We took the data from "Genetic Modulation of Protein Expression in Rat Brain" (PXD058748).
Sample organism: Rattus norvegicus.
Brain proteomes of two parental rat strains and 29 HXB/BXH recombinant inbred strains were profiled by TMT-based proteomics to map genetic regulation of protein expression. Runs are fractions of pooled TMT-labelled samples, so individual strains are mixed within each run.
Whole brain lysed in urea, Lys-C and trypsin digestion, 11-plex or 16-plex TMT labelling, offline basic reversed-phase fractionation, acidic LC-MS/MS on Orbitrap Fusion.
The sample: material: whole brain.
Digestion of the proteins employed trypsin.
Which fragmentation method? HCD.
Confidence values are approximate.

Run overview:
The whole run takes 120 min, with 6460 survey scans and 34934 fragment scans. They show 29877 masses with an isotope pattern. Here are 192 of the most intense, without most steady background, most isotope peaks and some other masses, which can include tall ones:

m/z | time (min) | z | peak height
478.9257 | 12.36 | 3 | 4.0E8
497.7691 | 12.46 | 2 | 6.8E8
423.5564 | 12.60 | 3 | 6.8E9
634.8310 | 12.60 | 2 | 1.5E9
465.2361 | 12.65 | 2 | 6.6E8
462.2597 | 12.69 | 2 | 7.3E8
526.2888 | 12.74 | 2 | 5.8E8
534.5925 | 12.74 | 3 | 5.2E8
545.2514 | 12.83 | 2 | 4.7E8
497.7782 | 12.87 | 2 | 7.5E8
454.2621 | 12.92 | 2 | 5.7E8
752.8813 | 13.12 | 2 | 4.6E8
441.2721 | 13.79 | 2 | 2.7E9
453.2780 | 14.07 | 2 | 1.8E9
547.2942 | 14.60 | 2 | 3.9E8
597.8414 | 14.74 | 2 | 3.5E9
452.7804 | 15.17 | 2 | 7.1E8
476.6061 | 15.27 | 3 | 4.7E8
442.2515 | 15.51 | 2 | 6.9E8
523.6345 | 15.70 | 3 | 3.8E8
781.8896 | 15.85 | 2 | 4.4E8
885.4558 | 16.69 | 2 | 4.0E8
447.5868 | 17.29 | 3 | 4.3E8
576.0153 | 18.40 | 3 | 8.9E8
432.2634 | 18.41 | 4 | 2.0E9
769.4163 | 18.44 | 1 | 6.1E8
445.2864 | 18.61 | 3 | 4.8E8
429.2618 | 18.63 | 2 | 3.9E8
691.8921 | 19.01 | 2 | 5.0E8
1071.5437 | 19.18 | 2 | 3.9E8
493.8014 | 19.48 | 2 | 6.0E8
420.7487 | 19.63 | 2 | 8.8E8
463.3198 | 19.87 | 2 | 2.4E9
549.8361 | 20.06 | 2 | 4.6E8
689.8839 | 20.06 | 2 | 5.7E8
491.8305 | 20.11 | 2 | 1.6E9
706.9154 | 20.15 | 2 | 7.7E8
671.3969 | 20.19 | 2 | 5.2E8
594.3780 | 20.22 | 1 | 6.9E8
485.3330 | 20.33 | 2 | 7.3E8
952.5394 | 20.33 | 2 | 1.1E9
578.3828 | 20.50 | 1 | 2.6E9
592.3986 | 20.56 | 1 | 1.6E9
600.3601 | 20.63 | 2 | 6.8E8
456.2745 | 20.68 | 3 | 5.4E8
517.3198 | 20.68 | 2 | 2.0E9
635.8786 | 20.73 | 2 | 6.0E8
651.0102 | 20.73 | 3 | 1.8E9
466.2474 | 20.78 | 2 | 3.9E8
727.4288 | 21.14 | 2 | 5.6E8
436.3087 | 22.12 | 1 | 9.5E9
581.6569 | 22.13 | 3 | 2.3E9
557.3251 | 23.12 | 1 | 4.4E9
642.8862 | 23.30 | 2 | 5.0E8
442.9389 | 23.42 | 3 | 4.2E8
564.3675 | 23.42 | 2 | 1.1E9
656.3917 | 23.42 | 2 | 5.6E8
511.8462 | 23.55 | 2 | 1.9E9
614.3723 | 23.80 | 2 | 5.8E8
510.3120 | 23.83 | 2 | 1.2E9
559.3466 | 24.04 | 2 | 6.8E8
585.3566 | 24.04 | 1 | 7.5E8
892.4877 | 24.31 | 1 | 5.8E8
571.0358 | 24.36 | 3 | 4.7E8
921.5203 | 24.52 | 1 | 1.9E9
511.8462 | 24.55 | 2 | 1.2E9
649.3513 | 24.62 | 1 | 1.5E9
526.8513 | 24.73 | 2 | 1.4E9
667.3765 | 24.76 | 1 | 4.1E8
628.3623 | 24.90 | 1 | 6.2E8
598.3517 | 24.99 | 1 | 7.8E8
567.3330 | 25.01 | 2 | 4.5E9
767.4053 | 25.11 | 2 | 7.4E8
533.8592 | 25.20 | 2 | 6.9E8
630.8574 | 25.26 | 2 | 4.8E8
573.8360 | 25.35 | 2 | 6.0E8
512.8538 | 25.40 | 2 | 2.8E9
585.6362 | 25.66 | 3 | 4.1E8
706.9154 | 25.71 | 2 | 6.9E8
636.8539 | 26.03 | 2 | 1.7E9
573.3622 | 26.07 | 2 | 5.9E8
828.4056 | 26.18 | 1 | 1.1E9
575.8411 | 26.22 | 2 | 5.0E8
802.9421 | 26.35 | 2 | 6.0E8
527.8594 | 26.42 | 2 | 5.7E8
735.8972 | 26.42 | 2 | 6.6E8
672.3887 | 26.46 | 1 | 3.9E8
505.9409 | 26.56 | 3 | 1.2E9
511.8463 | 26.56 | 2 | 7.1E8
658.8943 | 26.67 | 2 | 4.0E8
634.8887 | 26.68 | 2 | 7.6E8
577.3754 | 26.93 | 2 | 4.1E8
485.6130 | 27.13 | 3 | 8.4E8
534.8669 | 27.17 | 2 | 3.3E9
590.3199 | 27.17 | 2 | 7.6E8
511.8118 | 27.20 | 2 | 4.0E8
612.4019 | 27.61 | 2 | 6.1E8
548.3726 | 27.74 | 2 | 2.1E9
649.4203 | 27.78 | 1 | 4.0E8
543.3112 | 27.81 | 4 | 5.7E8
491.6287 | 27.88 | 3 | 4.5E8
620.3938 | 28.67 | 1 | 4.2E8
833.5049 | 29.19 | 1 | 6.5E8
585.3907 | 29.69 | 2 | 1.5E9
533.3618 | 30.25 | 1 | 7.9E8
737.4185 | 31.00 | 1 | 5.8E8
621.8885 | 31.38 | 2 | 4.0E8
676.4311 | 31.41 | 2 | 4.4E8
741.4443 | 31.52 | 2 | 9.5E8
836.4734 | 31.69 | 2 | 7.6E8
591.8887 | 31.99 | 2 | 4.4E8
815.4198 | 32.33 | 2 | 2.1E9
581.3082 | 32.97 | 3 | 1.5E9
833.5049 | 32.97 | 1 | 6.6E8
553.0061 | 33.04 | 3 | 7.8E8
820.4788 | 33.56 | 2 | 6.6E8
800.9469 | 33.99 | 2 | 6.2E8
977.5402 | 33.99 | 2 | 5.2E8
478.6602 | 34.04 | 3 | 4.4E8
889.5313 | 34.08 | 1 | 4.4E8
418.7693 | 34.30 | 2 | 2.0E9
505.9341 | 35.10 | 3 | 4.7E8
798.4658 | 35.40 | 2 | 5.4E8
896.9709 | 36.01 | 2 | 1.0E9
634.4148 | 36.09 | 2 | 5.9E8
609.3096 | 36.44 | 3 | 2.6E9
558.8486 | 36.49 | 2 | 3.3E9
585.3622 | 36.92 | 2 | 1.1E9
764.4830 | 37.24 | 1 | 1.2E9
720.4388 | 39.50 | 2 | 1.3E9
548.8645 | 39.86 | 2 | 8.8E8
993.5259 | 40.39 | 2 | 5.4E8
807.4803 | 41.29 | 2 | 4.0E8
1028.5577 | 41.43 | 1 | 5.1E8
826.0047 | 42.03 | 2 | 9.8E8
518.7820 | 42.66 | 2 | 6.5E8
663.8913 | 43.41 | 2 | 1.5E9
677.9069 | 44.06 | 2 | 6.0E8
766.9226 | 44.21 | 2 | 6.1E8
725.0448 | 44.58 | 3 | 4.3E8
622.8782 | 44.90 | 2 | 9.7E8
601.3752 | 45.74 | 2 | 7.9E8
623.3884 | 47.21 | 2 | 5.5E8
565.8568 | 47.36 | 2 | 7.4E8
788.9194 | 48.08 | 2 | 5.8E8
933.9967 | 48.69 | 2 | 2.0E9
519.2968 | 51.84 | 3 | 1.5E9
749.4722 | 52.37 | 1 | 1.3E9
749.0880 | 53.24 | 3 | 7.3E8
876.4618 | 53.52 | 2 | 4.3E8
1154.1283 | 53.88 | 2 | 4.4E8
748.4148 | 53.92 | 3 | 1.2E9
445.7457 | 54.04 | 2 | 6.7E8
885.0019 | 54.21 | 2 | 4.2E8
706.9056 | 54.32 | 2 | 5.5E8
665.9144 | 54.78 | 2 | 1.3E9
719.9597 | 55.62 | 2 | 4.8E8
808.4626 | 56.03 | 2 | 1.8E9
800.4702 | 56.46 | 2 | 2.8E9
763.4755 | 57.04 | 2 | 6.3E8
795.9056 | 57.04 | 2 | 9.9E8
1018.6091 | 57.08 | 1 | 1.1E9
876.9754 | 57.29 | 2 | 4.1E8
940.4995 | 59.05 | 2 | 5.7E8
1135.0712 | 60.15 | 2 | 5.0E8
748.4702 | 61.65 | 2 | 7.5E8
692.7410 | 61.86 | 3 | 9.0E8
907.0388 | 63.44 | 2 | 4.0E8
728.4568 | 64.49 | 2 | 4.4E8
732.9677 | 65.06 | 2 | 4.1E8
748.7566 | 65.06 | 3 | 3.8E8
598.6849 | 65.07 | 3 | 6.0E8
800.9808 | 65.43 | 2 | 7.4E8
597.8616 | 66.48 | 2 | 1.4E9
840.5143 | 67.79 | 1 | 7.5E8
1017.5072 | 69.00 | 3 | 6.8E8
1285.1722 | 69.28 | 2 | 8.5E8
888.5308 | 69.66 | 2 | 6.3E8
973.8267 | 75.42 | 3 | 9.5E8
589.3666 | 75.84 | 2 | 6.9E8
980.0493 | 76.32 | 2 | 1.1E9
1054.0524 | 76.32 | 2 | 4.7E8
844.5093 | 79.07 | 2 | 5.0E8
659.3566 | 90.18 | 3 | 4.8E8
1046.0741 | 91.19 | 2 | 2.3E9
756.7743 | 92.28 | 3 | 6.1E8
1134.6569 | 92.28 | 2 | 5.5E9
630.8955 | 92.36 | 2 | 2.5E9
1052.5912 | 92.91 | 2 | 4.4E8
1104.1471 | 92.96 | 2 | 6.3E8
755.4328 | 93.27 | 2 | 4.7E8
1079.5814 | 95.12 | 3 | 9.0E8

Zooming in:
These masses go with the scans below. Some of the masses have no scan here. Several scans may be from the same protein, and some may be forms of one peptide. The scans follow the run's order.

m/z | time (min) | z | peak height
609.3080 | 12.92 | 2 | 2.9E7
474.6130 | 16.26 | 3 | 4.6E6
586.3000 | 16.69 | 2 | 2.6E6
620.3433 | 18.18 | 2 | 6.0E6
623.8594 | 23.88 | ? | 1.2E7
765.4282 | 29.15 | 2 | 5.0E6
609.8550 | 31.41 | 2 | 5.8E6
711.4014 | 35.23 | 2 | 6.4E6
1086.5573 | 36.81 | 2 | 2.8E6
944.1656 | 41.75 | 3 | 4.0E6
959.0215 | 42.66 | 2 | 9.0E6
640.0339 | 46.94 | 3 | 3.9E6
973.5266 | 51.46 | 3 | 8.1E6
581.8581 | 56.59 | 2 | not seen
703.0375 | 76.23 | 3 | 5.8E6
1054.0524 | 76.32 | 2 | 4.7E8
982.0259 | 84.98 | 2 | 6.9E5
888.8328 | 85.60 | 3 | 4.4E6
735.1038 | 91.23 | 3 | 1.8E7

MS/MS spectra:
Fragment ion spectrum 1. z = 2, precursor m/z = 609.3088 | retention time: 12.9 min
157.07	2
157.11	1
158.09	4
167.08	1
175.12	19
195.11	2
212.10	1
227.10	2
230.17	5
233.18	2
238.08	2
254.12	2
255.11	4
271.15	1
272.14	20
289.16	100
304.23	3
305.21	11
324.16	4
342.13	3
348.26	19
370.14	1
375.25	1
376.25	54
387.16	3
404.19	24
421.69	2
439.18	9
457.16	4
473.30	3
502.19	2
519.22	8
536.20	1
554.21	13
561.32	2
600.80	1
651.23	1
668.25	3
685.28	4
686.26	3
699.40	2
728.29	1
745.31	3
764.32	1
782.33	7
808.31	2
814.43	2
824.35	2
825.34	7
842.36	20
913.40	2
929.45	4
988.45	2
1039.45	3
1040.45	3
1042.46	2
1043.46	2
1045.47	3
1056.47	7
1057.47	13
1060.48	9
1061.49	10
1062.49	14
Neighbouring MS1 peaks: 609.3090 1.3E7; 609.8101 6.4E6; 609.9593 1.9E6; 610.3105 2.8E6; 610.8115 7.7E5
Explained peaks: y1 175.12, y2 289.16, y3 404.19, y4 519.22, y6 745.31, y7 842.36, y7(2+) 421.69, b1 376.25, b2 473.30, b4 699.40, b5 814.43, b6 929.45, y1-H2O 157.11, y1-NH3 158.09, y2-H2O 271.15, y2-NH3 272.14, y3-NH3 387.16, y4-NH3 502.19, y6-NH3 728.29, y7-H2O 824.35, y7-NH3 825.34, a1 348.26, parent-NH3(2+) 600.80, internal-PP 195.11, internal-PE 227.10, internal-PPE 324.16, internal-PED 342.13, internal-PPED 439.18, internal-PEDD 457.16, internal-PPEDD 554.21, internal-PPEDDN 668.25, tag ion 305.21
Top candidate: (+304.21)-APPEDDNR - firm, 99%
From: CCR4-NOT transcription complex, subunit 1 (Cnot1, G3V7M0)

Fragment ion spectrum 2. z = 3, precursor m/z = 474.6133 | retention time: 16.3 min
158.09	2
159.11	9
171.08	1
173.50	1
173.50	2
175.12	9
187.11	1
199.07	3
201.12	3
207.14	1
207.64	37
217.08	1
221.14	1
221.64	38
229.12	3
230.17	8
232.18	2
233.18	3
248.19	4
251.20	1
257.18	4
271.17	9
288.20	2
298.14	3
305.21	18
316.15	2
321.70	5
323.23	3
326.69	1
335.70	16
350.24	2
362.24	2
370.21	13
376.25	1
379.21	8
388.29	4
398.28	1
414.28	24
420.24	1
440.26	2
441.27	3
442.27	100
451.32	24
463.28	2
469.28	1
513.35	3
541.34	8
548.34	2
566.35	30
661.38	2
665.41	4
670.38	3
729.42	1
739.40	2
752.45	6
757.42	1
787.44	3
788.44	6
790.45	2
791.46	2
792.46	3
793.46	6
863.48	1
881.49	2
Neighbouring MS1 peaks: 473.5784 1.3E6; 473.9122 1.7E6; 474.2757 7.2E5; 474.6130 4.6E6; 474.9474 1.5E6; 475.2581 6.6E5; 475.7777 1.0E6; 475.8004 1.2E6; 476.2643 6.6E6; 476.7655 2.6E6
Explained peaks: y1 451.32, y2 566.35, y3 665.41, y4 752.45, y5 881.49, b1 442.27, b1(2+) 221.64, b2 541.34, b2(2+) 271.17, b3 670.38, b3(2+) 335.70, b4 757.42, b4(2+) 379.21, y2-H2O 548.34, y5-H2O 863.48, b3-H2O(2+) 326.69, b4-H2O 739.40, b4-H2O(2+) 370.21, a1 414.28, a2 513.35, a4 729.42, internal-SV-CO 159.11, internal-SV 187.11, internal-ES-H2O 199.07, internal-VE-CO 201.12, internal-ES 217.08, internal-VE 229.12, internal-VES-H2O 298.14, internal-VES 316.15, tag ion 305.21
Top candidate: (+304.21)-HVESVDK(+304.21) - firm, 99%
From: Scribble planar cell polarity protein (Scrib, A0ABK0LKA1)

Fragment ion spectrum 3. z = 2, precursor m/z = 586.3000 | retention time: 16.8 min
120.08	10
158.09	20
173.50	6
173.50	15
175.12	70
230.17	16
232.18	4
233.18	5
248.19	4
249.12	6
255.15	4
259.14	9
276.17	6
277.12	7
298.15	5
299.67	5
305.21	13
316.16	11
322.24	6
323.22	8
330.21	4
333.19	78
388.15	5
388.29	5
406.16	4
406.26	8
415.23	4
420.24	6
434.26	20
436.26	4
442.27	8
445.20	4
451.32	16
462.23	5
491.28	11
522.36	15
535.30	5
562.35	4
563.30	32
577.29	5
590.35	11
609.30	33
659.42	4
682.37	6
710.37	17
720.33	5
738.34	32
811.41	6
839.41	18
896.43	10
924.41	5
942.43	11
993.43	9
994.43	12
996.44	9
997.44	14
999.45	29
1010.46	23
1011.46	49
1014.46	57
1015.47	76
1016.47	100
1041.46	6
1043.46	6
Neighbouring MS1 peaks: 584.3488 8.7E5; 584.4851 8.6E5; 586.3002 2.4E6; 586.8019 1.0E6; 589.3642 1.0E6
Explained peaks: y1 175.12, y2 276.17, y3 333.19, y4 462.23, y5 609.30, y6 738.34, b1 434.26, b2 563.30, b3 710.37, b4 839.41, b5 896.43, y1-NH3 158.09, y2-NH3 259.14, y3-NH3 316.16, y4-NH3 445.20, y6-H2O 720.33, a1 406.26, a2 535.30, a3 682.37, a4 811.41, parent-H2O(2+) 577.29, internal-EFE-H2O 388.15, internal-EFE 406.16, F immonium 120.08, tag ion 305.21
Top candidate: (+304.21)-EEFEGTR - firm, 99%
From: Nesprin-2 (Syne2, A0A8I5ZNW6)

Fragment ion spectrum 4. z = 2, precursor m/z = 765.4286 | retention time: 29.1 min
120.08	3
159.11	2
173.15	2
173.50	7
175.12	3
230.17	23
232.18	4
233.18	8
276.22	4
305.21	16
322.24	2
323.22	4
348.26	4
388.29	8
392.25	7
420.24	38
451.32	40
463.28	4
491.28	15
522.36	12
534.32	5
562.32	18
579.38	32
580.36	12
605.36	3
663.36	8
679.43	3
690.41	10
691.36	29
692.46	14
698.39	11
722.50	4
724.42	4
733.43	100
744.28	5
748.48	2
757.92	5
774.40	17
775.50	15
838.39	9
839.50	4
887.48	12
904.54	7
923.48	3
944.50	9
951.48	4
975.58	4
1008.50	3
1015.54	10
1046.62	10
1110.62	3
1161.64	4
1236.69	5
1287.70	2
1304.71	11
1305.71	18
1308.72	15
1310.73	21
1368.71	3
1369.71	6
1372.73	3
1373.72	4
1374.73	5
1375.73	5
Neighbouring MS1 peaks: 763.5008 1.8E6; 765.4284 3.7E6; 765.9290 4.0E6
Explained peaks: y1 451.32, y2 522.36, y3 579.38, y4 692.46, y5 839.50, y8 1110.62, b1 420.24, b2 491.28, b3 562.32, b4 691.36, b5 838.39, b6 951.48, b7 1008.50, y5-CH4SO 775.50, y6-CH4SO 904.54, y7-CH4SO 975.58, y8-CH4SO 1046.62, b5-CH4SO 774.40, b6-CH4SO 887.48, b7-CH4SO 944.50, b8-CH4SO 1015.54, a1 392.25, a2 463.28, a3 534.32, a4 663.36, a6 923.48, parent-CH4SO(2+) 733.43, tag ion 305.21
Top candidate: (+304.21)-DAAEM(+15.99)LGAK(+304.21) - firm, 99%
From: Kinesin-like protein (Kif3b, A0ABK0LAF7)

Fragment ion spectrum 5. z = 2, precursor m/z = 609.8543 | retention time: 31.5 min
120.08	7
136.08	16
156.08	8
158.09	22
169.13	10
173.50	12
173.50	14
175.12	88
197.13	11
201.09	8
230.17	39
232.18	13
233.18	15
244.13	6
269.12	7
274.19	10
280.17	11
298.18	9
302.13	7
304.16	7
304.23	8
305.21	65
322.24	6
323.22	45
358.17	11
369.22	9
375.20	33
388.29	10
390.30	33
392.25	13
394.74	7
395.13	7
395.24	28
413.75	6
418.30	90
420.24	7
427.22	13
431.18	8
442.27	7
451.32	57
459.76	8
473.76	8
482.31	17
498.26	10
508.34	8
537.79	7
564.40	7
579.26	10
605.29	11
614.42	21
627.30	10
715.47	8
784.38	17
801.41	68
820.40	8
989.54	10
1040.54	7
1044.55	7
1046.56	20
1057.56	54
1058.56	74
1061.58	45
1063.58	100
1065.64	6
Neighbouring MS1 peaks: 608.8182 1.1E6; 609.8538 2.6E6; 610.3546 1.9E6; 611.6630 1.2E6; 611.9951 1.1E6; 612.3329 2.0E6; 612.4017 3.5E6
Explained peaks: y1 175.12, y2 304.16, y3 375.20, y5 605.29, y7 801.41, b1 418.30, b3 614.42, b4 715.47, y1-NH3 158.09, y3-NH3 358.17, y7-NH3 784.38, a1 390.30, internal-PVT-H2O 280.17, internal-PVT 298.18, internal-TEA 302.13, internal-PVTE 427.22, internal-TEAE 431.18, internal-PVTEA 498.26, internal-PVTEAE 627.30, tag ion 305.21
Top candidate: (+304.21)-LPVTEAER - firm, 99%
From: Torsin-1A-interacting protein 2 (Tor1aip2, Q6P752)

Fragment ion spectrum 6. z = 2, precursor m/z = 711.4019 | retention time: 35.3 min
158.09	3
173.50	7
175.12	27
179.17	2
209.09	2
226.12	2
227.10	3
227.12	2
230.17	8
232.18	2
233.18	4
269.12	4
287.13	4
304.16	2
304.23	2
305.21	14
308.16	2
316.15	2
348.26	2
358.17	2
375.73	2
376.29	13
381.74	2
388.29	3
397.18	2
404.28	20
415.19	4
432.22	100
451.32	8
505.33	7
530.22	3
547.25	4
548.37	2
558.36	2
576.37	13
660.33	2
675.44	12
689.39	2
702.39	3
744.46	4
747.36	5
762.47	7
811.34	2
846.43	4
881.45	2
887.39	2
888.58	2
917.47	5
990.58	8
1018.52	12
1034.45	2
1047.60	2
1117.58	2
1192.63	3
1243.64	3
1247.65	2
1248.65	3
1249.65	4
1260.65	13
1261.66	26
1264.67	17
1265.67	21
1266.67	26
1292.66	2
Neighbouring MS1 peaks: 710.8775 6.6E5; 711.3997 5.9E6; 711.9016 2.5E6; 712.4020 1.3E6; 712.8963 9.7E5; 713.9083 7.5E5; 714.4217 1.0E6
Explained peaks: y1 175.12, y2 304.16, y4 432.22, y5 547.25, y6 660.33, y7 747.36, y8 846.43, y9 917.47, y10 1018.52, b1 404.28, b2 505.33, b3 576.37, b4 675.44, b5 762.47, b7 990.58, b8 1047.60, y1-NH3 158.09, y2-NH3 287.13, y3-NH3 358.17, y4-NH3 415.19, y5-NH3 530.22, b3-H2O 558.36, b5-H2O 744.46, a1 376.29, a3 548.37, parent-H2O(2+) 702.39, internal-SID 316.15, tag ion 305.21
Top candidate: (+304.21)-VTAVSIDGAER - firm, 99%
From: Torsin-1A-interacting protein 2 (Tor1aip2, Q6P752)

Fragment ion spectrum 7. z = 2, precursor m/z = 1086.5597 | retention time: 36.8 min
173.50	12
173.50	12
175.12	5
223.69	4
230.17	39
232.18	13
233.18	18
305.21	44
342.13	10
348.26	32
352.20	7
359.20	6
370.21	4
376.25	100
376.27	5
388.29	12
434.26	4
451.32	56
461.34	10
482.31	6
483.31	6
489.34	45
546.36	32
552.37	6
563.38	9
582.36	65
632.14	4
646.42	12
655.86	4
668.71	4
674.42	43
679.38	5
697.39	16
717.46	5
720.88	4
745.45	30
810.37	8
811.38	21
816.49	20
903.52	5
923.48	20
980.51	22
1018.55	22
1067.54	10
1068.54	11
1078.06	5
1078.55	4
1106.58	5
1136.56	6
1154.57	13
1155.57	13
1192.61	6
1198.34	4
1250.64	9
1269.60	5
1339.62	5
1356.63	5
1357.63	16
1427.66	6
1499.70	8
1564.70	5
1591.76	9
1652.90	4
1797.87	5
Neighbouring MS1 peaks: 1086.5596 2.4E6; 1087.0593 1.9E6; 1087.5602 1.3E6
Explained peaks: y1 451.32, y2 582.36, y3 697.39, y5 923.48, y6 980.51, y7 1067.54, y8 1154.57, y9 1269.60, y10 1356.63, y11 1427.66, b1 376.25, b2 489.34, b3 546.36, b4 674.42, b5 745.45, b6 816.49, b7 903.52, b8 1018.55, b10 1192.61, y3-H2O 679.38, y8-H2O 1136.56, a1 348.26, a2 461.34, a4 646.42, a5 717.46, internal-PED 342.13, internal-LGQA 370.21, tag ion 305.21, y7 isotope 1068.54, y8 isotope 1155.57
Top candidate: (+304.21)-ALGQAASDSSGPEDMK(+304.21) - firm, 99%
From: Nodal modulator 1 (Nomo1, D3ZSA9)

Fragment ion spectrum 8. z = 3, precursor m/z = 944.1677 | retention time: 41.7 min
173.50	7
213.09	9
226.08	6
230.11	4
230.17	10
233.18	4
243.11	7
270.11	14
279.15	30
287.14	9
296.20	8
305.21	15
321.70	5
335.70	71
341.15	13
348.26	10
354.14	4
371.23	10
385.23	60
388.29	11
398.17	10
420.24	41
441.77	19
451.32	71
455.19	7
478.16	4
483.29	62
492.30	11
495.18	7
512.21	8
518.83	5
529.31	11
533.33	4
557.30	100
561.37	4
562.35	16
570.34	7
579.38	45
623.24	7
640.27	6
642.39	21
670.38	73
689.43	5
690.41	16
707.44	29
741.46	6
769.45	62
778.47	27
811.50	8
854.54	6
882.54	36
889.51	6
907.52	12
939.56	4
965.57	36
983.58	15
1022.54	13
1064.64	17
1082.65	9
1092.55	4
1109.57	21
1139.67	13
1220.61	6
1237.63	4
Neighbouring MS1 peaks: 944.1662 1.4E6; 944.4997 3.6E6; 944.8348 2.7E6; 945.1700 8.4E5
Explained peaks: y1 451.32, y2 579.38, y3 707.44, y4 778.47, y5 907.52, y6 1022.54, y7 1109.57, y8 1237.63, b1 420.24, b2 557.30, b2(2+) 279.15, b3 670.38, b3(2+) 335.70, b4 769.45, b4(2+) 385.23, b5 882.54, b5(2+) 441.77, b6 983.58, b6(2+) 492.30, b7 1082.65, b8 1139.67, b8(2+) 570.34, y2-H2O 561.37, y2-NH3 562.35, y3-H2O 689.43, y3-NH3 690.41, y5-H2O 889.51, y7-NH3 1092.55, y8-NH3 1220.61, b6-H2O 965.57, b6-H2O(2+) 483.29, b7-H2O 1064.64, a2 529.31, a3 642.39, a4 741.46, a5 854.54, internal-PD 213.09, internal-QN 243.11, internal-GPD 270.11, internal-PDQ 341.15, internal-LTVG 371.23, internal-GPDQ 398.17, internal-PDQN 455.19, tag ion 305.21
Top candidate: (+304.21)-DHIVLTVGPDQNQSDEAQQK(+304.21) - firm, 99%
From: Ribosomal oxygenase 2 (Riox2, Q8CFC1)

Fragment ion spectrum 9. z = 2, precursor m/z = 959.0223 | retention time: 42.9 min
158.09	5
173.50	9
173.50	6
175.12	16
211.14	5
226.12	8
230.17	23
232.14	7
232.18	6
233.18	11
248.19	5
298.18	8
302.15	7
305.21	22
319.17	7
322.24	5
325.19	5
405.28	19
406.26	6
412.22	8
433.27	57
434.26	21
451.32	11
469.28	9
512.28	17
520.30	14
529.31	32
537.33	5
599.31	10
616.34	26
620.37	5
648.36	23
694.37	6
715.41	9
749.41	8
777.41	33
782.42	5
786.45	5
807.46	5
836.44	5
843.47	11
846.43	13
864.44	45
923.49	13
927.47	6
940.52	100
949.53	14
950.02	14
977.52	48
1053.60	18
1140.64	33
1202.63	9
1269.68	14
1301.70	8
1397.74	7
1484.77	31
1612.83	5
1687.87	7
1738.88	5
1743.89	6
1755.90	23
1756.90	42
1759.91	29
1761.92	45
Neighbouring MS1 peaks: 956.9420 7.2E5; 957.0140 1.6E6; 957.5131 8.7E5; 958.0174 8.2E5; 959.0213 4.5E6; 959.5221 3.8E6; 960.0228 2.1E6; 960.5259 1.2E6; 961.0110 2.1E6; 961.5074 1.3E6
Explained peaks: y1 175.12, y2 232.14, y3 319.17, y5 529.31, y6 616.34, y7 715.41, y8 786.45, y9 843.47, y10 940.52, y11 1053.60, y12 1140.64, y13 1269.68, y14 1397.74, y15 1484.77, b1 433.27, b2 520.30, b3 648.36, b4 777.41, b5 864.44, b6 977.52, b9 1202.63, b10 1301.70, y1-NH3 158.09, y3-NH3 302.15, y5-NH3 512.28, y6-NH3 599.31, y10-NH3 923.49, b5-H2O 846.43, a1 405.28, a3 620.37, a4 749.41, a5 836.44, a6 949.53, parent-H2O(2+) 950.02, internal-LP 211.14, internal-PGA 226.12, internal-SLP 298.18, internal-PGAV 325.19, internal-PGAVS 412.22, tag ion 305.21
Top candidate: (+304.21)-QSQESLPGAVSPLSGR - firm, 99%
From: Ankyrin repeat domain-containing protein 34A (Ankrd34a, Q5BJT1)

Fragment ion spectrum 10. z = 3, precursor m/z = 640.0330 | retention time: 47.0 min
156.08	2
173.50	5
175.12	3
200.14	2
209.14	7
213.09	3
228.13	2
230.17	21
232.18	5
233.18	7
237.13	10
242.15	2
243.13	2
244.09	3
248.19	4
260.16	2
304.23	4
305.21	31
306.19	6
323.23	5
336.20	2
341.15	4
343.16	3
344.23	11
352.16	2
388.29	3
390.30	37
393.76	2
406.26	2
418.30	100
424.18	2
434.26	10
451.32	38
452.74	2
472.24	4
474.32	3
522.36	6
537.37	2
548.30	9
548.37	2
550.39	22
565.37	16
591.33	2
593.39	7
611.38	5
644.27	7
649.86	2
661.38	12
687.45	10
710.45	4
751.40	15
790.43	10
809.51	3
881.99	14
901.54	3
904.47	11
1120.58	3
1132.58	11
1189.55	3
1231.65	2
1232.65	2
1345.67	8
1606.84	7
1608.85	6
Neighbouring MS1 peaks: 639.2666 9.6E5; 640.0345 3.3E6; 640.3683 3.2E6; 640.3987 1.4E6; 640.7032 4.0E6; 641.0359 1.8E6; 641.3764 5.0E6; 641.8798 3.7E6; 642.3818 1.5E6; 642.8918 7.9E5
Explained peaks: y1 451.32, y2 550.39, y3 687.45, y3(2+) 344.23, y4(2+) 393.76, y5 901.54, b1 434.26, b2 548.30, b3 661.38, b4 790.43, b5 904.47, b7 1132.58, b8 1231.65, a1 406.26, internal-VHV 336.20, internal-NID 343.16, internal-DVH 352.16, tag ion 305.21, b8 isotope 1232.65
Top candidate: (+304.21)-ENLENIDVHVK(+304.21) - firm, 99%
From: Leukocyte elastase inhibitor A (Serpinb1a, Q4G075)

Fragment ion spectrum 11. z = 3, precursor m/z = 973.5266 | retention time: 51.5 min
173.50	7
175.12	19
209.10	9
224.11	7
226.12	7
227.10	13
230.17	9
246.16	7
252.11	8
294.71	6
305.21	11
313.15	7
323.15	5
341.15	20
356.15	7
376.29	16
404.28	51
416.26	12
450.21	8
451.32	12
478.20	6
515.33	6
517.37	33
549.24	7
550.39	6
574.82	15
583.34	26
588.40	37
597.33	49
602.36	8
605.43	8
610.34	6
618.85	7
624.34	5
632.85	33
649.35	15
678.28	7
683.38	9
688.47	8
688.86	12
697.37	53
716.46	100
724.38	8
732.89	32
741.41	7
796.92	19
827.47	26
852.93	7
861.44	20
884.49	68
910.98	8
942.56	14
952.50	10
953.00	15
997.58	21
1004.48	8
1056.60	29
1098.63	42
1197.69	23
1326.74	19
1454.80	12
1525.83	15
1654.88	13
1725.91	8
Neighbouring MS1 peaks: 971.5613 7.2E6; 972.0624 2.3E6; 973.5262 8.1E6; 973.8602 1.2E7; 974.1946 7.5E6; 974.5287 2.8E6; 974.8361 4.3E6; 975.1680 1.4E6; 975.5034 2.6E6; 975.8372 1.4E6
Explained peaks: y1 175.12, y2 246.16, y4 416.26, y5 515.33, y6 602.36, y8 827.47, y9 884.49, y10 997.58, y11 1098.63, y12 1197.69, y13 1326.74, y14 1454.80, y15 1525.83, y16 1654.88, y17 1725.91, b1 404.28, b2 517.37, b3 588.40, b4 716.46, b6 942.56, b7 1056.60, b8(2+) 597.33, b9(2+) 632.85, b10(2+) 697.37, b11(2+) 732.89, b12(2+) 796.92, b13(2+) 861.44, b14(2+) 910.98, b9-NH3(2+) 624.34, b10-NH3(2+) 688.86, b11-NH3(2+) 724.38, b13-NH3(2+) 852.93, b15-H2O(2+) 952.50, b15-NH3(2+) 953.00, a1 376.29, a4 688.47, internal-HA 209.10, internal-NH-CO 224.11, internal-QP 226.12, internal-PE 227.10, internal-NH 252.11, internal-PQS 313.15, internal-NHA 323.15, internal-PEN 341.15, internal-PENH 478.20, internal-PENHA 549.24, internal-PENHAE 678.28, tag ion 305.21
Top candidate: (+304.21)-VIAQPENHAEAQEVTIGPQSVAVAR - firm, 99%
From: Nectin cell adhesion molecule 2 (Nectin2, Q5FVC5)

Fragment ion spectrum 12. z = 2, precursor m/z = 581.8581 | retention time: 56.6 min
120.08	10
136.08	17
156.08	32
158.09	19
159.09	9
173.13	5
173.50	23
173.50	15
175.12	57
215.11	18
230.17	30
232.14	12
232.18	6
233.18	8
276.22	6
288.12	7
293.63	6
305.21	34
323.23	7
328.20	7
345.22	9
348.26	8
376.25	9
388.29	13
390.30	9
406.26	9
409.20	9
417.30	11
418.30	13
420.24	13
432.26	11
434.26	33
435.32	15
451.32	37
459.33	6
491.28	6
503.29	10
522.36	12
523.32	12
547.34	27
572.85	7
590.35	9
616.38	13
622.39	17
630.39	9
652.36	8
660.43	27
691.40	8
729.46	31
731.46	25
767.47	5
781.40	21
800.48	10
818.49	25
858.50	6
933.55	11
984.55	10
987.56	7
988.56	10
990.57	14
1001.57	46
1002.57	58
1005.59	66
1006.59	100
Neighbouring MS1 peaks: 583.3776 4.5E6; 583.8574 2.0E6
Explained peaks: y1 175.12, y2 232.14, y3 345.22, y4 432.26, y5 503.29, y6 616.38, y7 729.46, b1 434.26, b2 547.34, b3 660.43, b4 731.46, b5 818.49, y1-NH3 158.09, y2-NH3 215.11, y3-NH3 328.20, b5-H2O 800.48, a1 406.26, parent-H2O(2+) 572.85, tag ion 305.21
Top candidate: (+304.21)-ELLASLGR - firm, 99%
From: FAS-associated death domain protein (Fadd, Q8R2E7)

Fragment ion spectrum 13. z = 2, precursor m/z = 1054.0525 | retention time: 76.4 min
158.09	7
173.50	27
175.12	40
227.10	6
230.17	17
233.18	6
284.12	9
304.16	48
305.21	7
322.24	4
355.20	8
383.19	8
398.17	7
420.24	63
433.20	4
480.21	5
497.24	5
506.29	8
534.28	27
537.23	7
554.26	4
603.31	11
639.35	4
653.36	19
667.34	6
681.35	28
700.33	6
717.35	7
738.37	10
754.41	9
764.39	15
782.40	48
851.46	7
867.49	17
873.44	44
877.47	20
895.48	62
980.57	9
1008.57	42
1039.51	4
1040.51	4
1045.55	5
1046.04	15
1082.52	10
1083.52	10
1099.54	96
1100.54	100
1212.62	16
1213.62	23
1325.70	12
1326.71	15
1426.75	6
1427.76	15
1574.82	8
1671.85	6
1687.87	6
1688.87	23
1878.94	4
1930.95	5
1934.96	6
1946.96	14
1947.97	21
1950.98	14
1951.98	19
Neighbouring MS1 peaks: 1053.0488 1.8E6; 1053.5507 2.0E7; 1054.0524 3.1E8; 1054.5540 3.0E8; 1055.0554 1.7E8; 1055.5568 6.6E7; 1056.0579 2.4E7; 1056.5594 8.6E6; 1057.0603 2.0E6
Explained peaks: y1 175.12, y2 304.16, y3 433.20, y5 603.31, y6 717.35, y8 873.44, y10 1099.54, y11 1212.62, y12 1325.70, y13 1426.75, y15 1687.87, b1 420.24, b2 534.28, b3 681.35, b4 782.40, b5 895.48, b6 1008.57, y1-NH3 158.09, y6-NH3 700.33, y10-NH3 1082.52, b4-H2O 764.39, b5-H2O 877.47, a2 506.29, a3 653.36, a4 754.41, a5 867.49, a6 980.57, parent-NH3(2+) 1045.55, internal-PE 227.10, internal-PEG 284.12, internal-PEGV 383.19, internal-PEGVN 497.24, internal-PEGVNG 554.26, tag ion 305.21, y10-NH3 isotope 1083.52, y10 isotope 1100.54, y11 isotope 1213.62, y12 isotope 1326.71
Top candidate: (+304.21)-DNFTLIPEGVNGIEER - firm, 99%
From: Dihydropyrimidinase-related protein 1 (Crmp1, Q62950)

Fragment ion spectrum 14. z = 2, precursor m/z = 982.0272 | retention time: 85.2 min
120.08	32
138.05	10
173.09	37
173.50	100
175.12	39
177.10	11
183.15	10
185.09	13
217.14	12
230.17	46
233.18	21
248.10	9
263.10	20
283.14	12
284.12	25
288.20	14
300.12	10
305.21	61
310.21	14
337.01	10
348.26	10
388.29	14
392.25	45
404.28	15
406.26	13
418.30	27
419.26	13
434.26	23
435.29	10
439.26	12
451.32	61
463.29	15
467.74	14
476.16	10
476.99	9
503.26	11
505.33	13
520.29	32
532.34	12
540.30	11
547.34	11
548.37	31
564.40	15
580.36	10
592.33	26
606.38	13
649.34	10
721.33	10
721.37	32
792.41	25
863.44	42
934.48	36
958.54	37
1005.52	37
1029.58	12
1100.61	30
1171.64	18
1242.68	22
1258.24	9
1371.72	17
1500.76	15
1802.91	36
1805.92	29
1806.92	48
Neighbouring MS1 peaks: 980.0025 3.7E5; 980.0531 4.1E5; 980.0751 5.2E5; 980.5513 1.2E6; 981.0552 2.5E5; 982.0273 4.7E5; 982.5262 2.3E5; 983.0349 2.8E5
Explained peaks: y1 175.12, y2 288.20, y4 520.29, y5 649.34, y8 958.54, y9 1029.58, y10 1100.61, y11 1171.64, y12 1242.68, y13 1371.72, y14 1500.76, b1 392.25, b2 463.29, b3 592.33, b4 721.37, b5 792.41, b6 863.44, b7 934.48, b8 1005.52, y4-NH3 503.26, a2 435.29, internal-PLV 310.21, internal-PLVE 439.26, internal-PLVET 540.30, tag ion 305.21
Top candidate: (+304.21)-SAEEAAAAPLVETMLR - firm, 99%
From: Carnosine synthase 1 (Carns1, A0ABK0L9C0)

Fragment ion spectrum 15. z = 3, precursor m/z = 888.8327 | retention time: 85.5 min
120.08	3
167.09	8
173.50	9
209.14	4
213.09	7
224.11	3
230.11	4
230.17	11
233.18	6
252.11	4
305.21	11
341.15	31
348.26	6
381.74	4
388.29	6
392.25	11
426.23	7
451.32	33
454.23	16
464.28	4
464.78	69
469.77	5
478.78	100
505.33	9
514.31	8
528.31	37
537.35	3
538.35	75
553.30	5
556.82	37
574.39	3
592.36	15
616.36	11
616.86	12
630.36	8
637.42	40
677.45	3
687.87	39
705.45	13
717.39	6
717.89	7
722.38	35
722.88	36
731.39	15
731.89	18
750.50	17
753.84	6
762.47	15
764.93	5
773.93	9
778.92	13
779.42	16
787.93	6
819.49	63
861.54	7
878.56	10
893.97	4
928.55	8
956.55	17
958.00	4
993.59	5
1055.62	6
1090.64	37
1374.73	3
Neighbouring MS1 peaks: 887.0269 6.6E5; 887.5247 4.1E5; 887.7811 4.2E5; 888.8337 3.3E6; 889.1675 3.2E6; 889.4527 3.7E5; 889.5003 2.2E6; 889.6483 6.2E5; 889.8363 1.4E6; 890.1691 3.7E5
Explained peaks: y1 451.32, y2 538.35, y3 637.42, y4 750.50, y5 878.56, y6 993.59, y7 1090.64, b1 392.25, b2 505.33, b3 592.36, b4 705.45, b5 762.47, b6 819.49, b7 956.55, b7(2+) 478.78, b8 1055.62, b8(2+) 528.31, b9(2+) 556.82, b10(2+) 630.36, b11 1374.73, b11(2+) 687.87, b12(2+) 731.39, b13(2+) 787.93, b15(2+) 893.97, b16(2+) 958.00, y5-NH3 861.54, b7-H2O(2+) 469.77, b12-H2O(2+) 722.38, b13-H2O(2+) 778.92, a4 677.45, a7 928.55, internal-PD 213.09, internal-GGH 252.11, internal-PDQ 341.15, internal-LPDQ 454.23, internal-PDQLV 553.30, F immonium 120.08, tag ion 305.21, b12-H2O(2+) isotope 722.88, b12(2+) isotope 731.89, b13-H2O(2+) isotope 779.42
Top candidate: (+304.21)-SLSLGGHVGFDSLPDQLVSK(+304.21) - firm, 99%
From: Septin-8 (Septin8, B0BNF1)

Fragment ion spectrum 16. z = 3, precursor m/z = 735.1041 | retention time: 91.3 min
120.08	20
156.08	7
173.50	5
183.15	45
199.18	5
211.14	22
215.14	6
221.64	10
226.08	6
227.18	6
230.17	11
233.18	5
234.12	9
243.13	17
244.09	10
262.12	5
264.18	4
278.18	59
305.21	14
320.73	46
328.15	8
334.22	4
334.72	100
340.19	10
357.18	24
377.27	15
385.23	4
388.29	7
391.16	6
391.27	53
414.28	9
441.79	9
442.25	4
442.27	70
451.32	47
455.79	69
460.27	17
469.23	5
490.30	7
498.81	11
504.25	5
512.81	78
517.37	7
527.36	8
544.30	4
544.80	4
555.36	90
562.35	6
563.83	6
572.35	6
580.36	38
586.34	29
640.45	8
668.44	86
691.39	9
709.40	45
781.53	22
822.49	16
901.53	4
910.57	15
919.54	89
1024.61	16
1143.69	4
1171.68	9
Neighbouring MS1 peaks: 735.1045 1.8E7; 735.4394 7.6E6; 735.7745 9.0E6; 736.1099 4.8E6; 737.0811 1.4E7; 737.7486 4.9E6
Explained peaks: y1 451.32, y2 580.36, y3 709.40, y4 822.49, y5 919.54, y5(2+) 460.27, b1 442.27, b1(2+) 221.64, b2 555.36, b2(2+) 278.18, b3 668.44, b3(2+) 334.72, b4 781.53, b4(2+) 391.27, b5 910.57, b5(2+) 455.79, b6 1024.61, b6(2+) 512.81, b7 1171.68, b7(2+) 586.34, y2-H2O 562.35, y3-H2O 691.39, y5-H2O 901.53, a1 414.28, a2 527.36, a3 640.45, a7 1143.69, internal-IP-CO 183.15, internal-LI-CO 199.18, internal-IP 211.14, internal-IE-CO 215.14, internal-EN-H2O 226.08, internal-LI 227.18, internal-NF-CO 234.12, internal-IE 243.13, internal-EN 244.09, internal-NF 262.12, internal-PLE 340.19, internal-IEN 357.18, internal-ENF 391.16, internal-PLEE 469.23, internal-IENF 504.25, F immonium 120.08, tag ion 305.21
Top candidate: (+304.21)-HLIIENFIPLEEK(+304.21) - firm, 99%
From: Kinesin-like protein (Kif3b, A0ABK0LAF7)

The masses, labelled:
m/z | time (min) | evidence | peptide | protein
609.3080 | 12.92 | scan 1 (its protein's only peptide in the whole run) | (+304.21)-APPEDDNR | Cnot1 (rests on one peptide)
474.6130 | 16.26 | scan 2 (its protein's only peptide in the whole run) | (+304.21)-HVESVDK(+304.21) | Scrib (rests on one peptide)
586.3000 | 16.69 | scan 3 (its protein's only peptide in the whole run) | (+304.21)-EEFEGTR | Syne2 (rests on one peptide)
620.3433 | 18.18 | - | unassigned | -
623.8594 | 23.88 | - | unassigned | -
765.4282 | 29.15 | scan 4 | (+304.21)-DAAEM(+15.99)LGAK(+304.21) | Kif3b
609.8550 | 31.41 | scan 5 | (+304.21)-LPVTEAER | Tor1aip2
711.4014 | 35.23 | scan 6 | (+304.21)-VTAVSIDGAER | Tor1aip2
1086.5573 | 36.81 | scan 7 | (+304.21)-ALGQAASDSSGPEDMK(+304.21) | Nomo1
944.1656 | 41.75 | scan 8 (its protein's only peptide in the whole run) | (+304.21)-DHIVLTVGPDQNQSDEAQQK(+304.21) | Riox2 (rests on one peptide)
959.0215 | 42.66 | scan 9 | (+304.21)-QSQESLPGAVSPLSGR | Ankrd34a
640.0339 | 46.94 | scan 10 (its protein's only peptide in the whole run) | (+304.21)-ENLENIDVHVK(+304.21) | Serpinb1a (rests on one peptide)
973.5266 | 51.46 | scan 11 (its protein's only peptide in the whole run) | (+304.21)-VIAQPENHAEAQEVTIGPQSVAVAR | Nectin2 (rests on one peptide)
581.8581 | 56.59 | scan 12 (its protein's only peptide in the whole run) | (+304.21)-ELLASLGR | Fadd (rests on one peptide)
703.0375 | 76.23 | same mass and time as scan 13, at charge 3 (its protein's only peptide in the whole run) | (+304.21)-DNFTLIPEGVNGIEER | Crmp1 (rests on one peptide)
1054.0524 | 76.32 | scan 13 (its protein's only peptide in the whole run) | (+304.21)-DNFTLIPEGVNGIEER | Crmp1 (rests on one peptide)
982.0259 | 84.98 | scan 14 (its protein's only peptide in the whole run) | (+304.21)-SAEEAAAAPLVETMLR | Carns1 (rests on one peptide)
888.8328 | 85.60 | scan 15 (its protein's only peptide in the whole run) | (+304.21)-SLSLGGHVGFDSLPDQLVSK(+304.21) | Septin8 (rests on one peptide)
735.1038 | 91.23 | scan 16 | (+304.21)-HLIIENFIPLEEK(+304.21) | Kif3b

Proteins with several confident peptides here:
- Scans 4 and 16: 2 peptides of Kinesin-like protein (Kif3b, A0ABK0LAF7). These scans cover residues 458-466 and 584-596 of its 747 residues.
- Scans 5 and 6: 2 peptides of Torsin-1A-interacting protein 2 (Tor1aip2, Q6P752). These scans cover residues 289-296 and 433-443 of its 578 residues.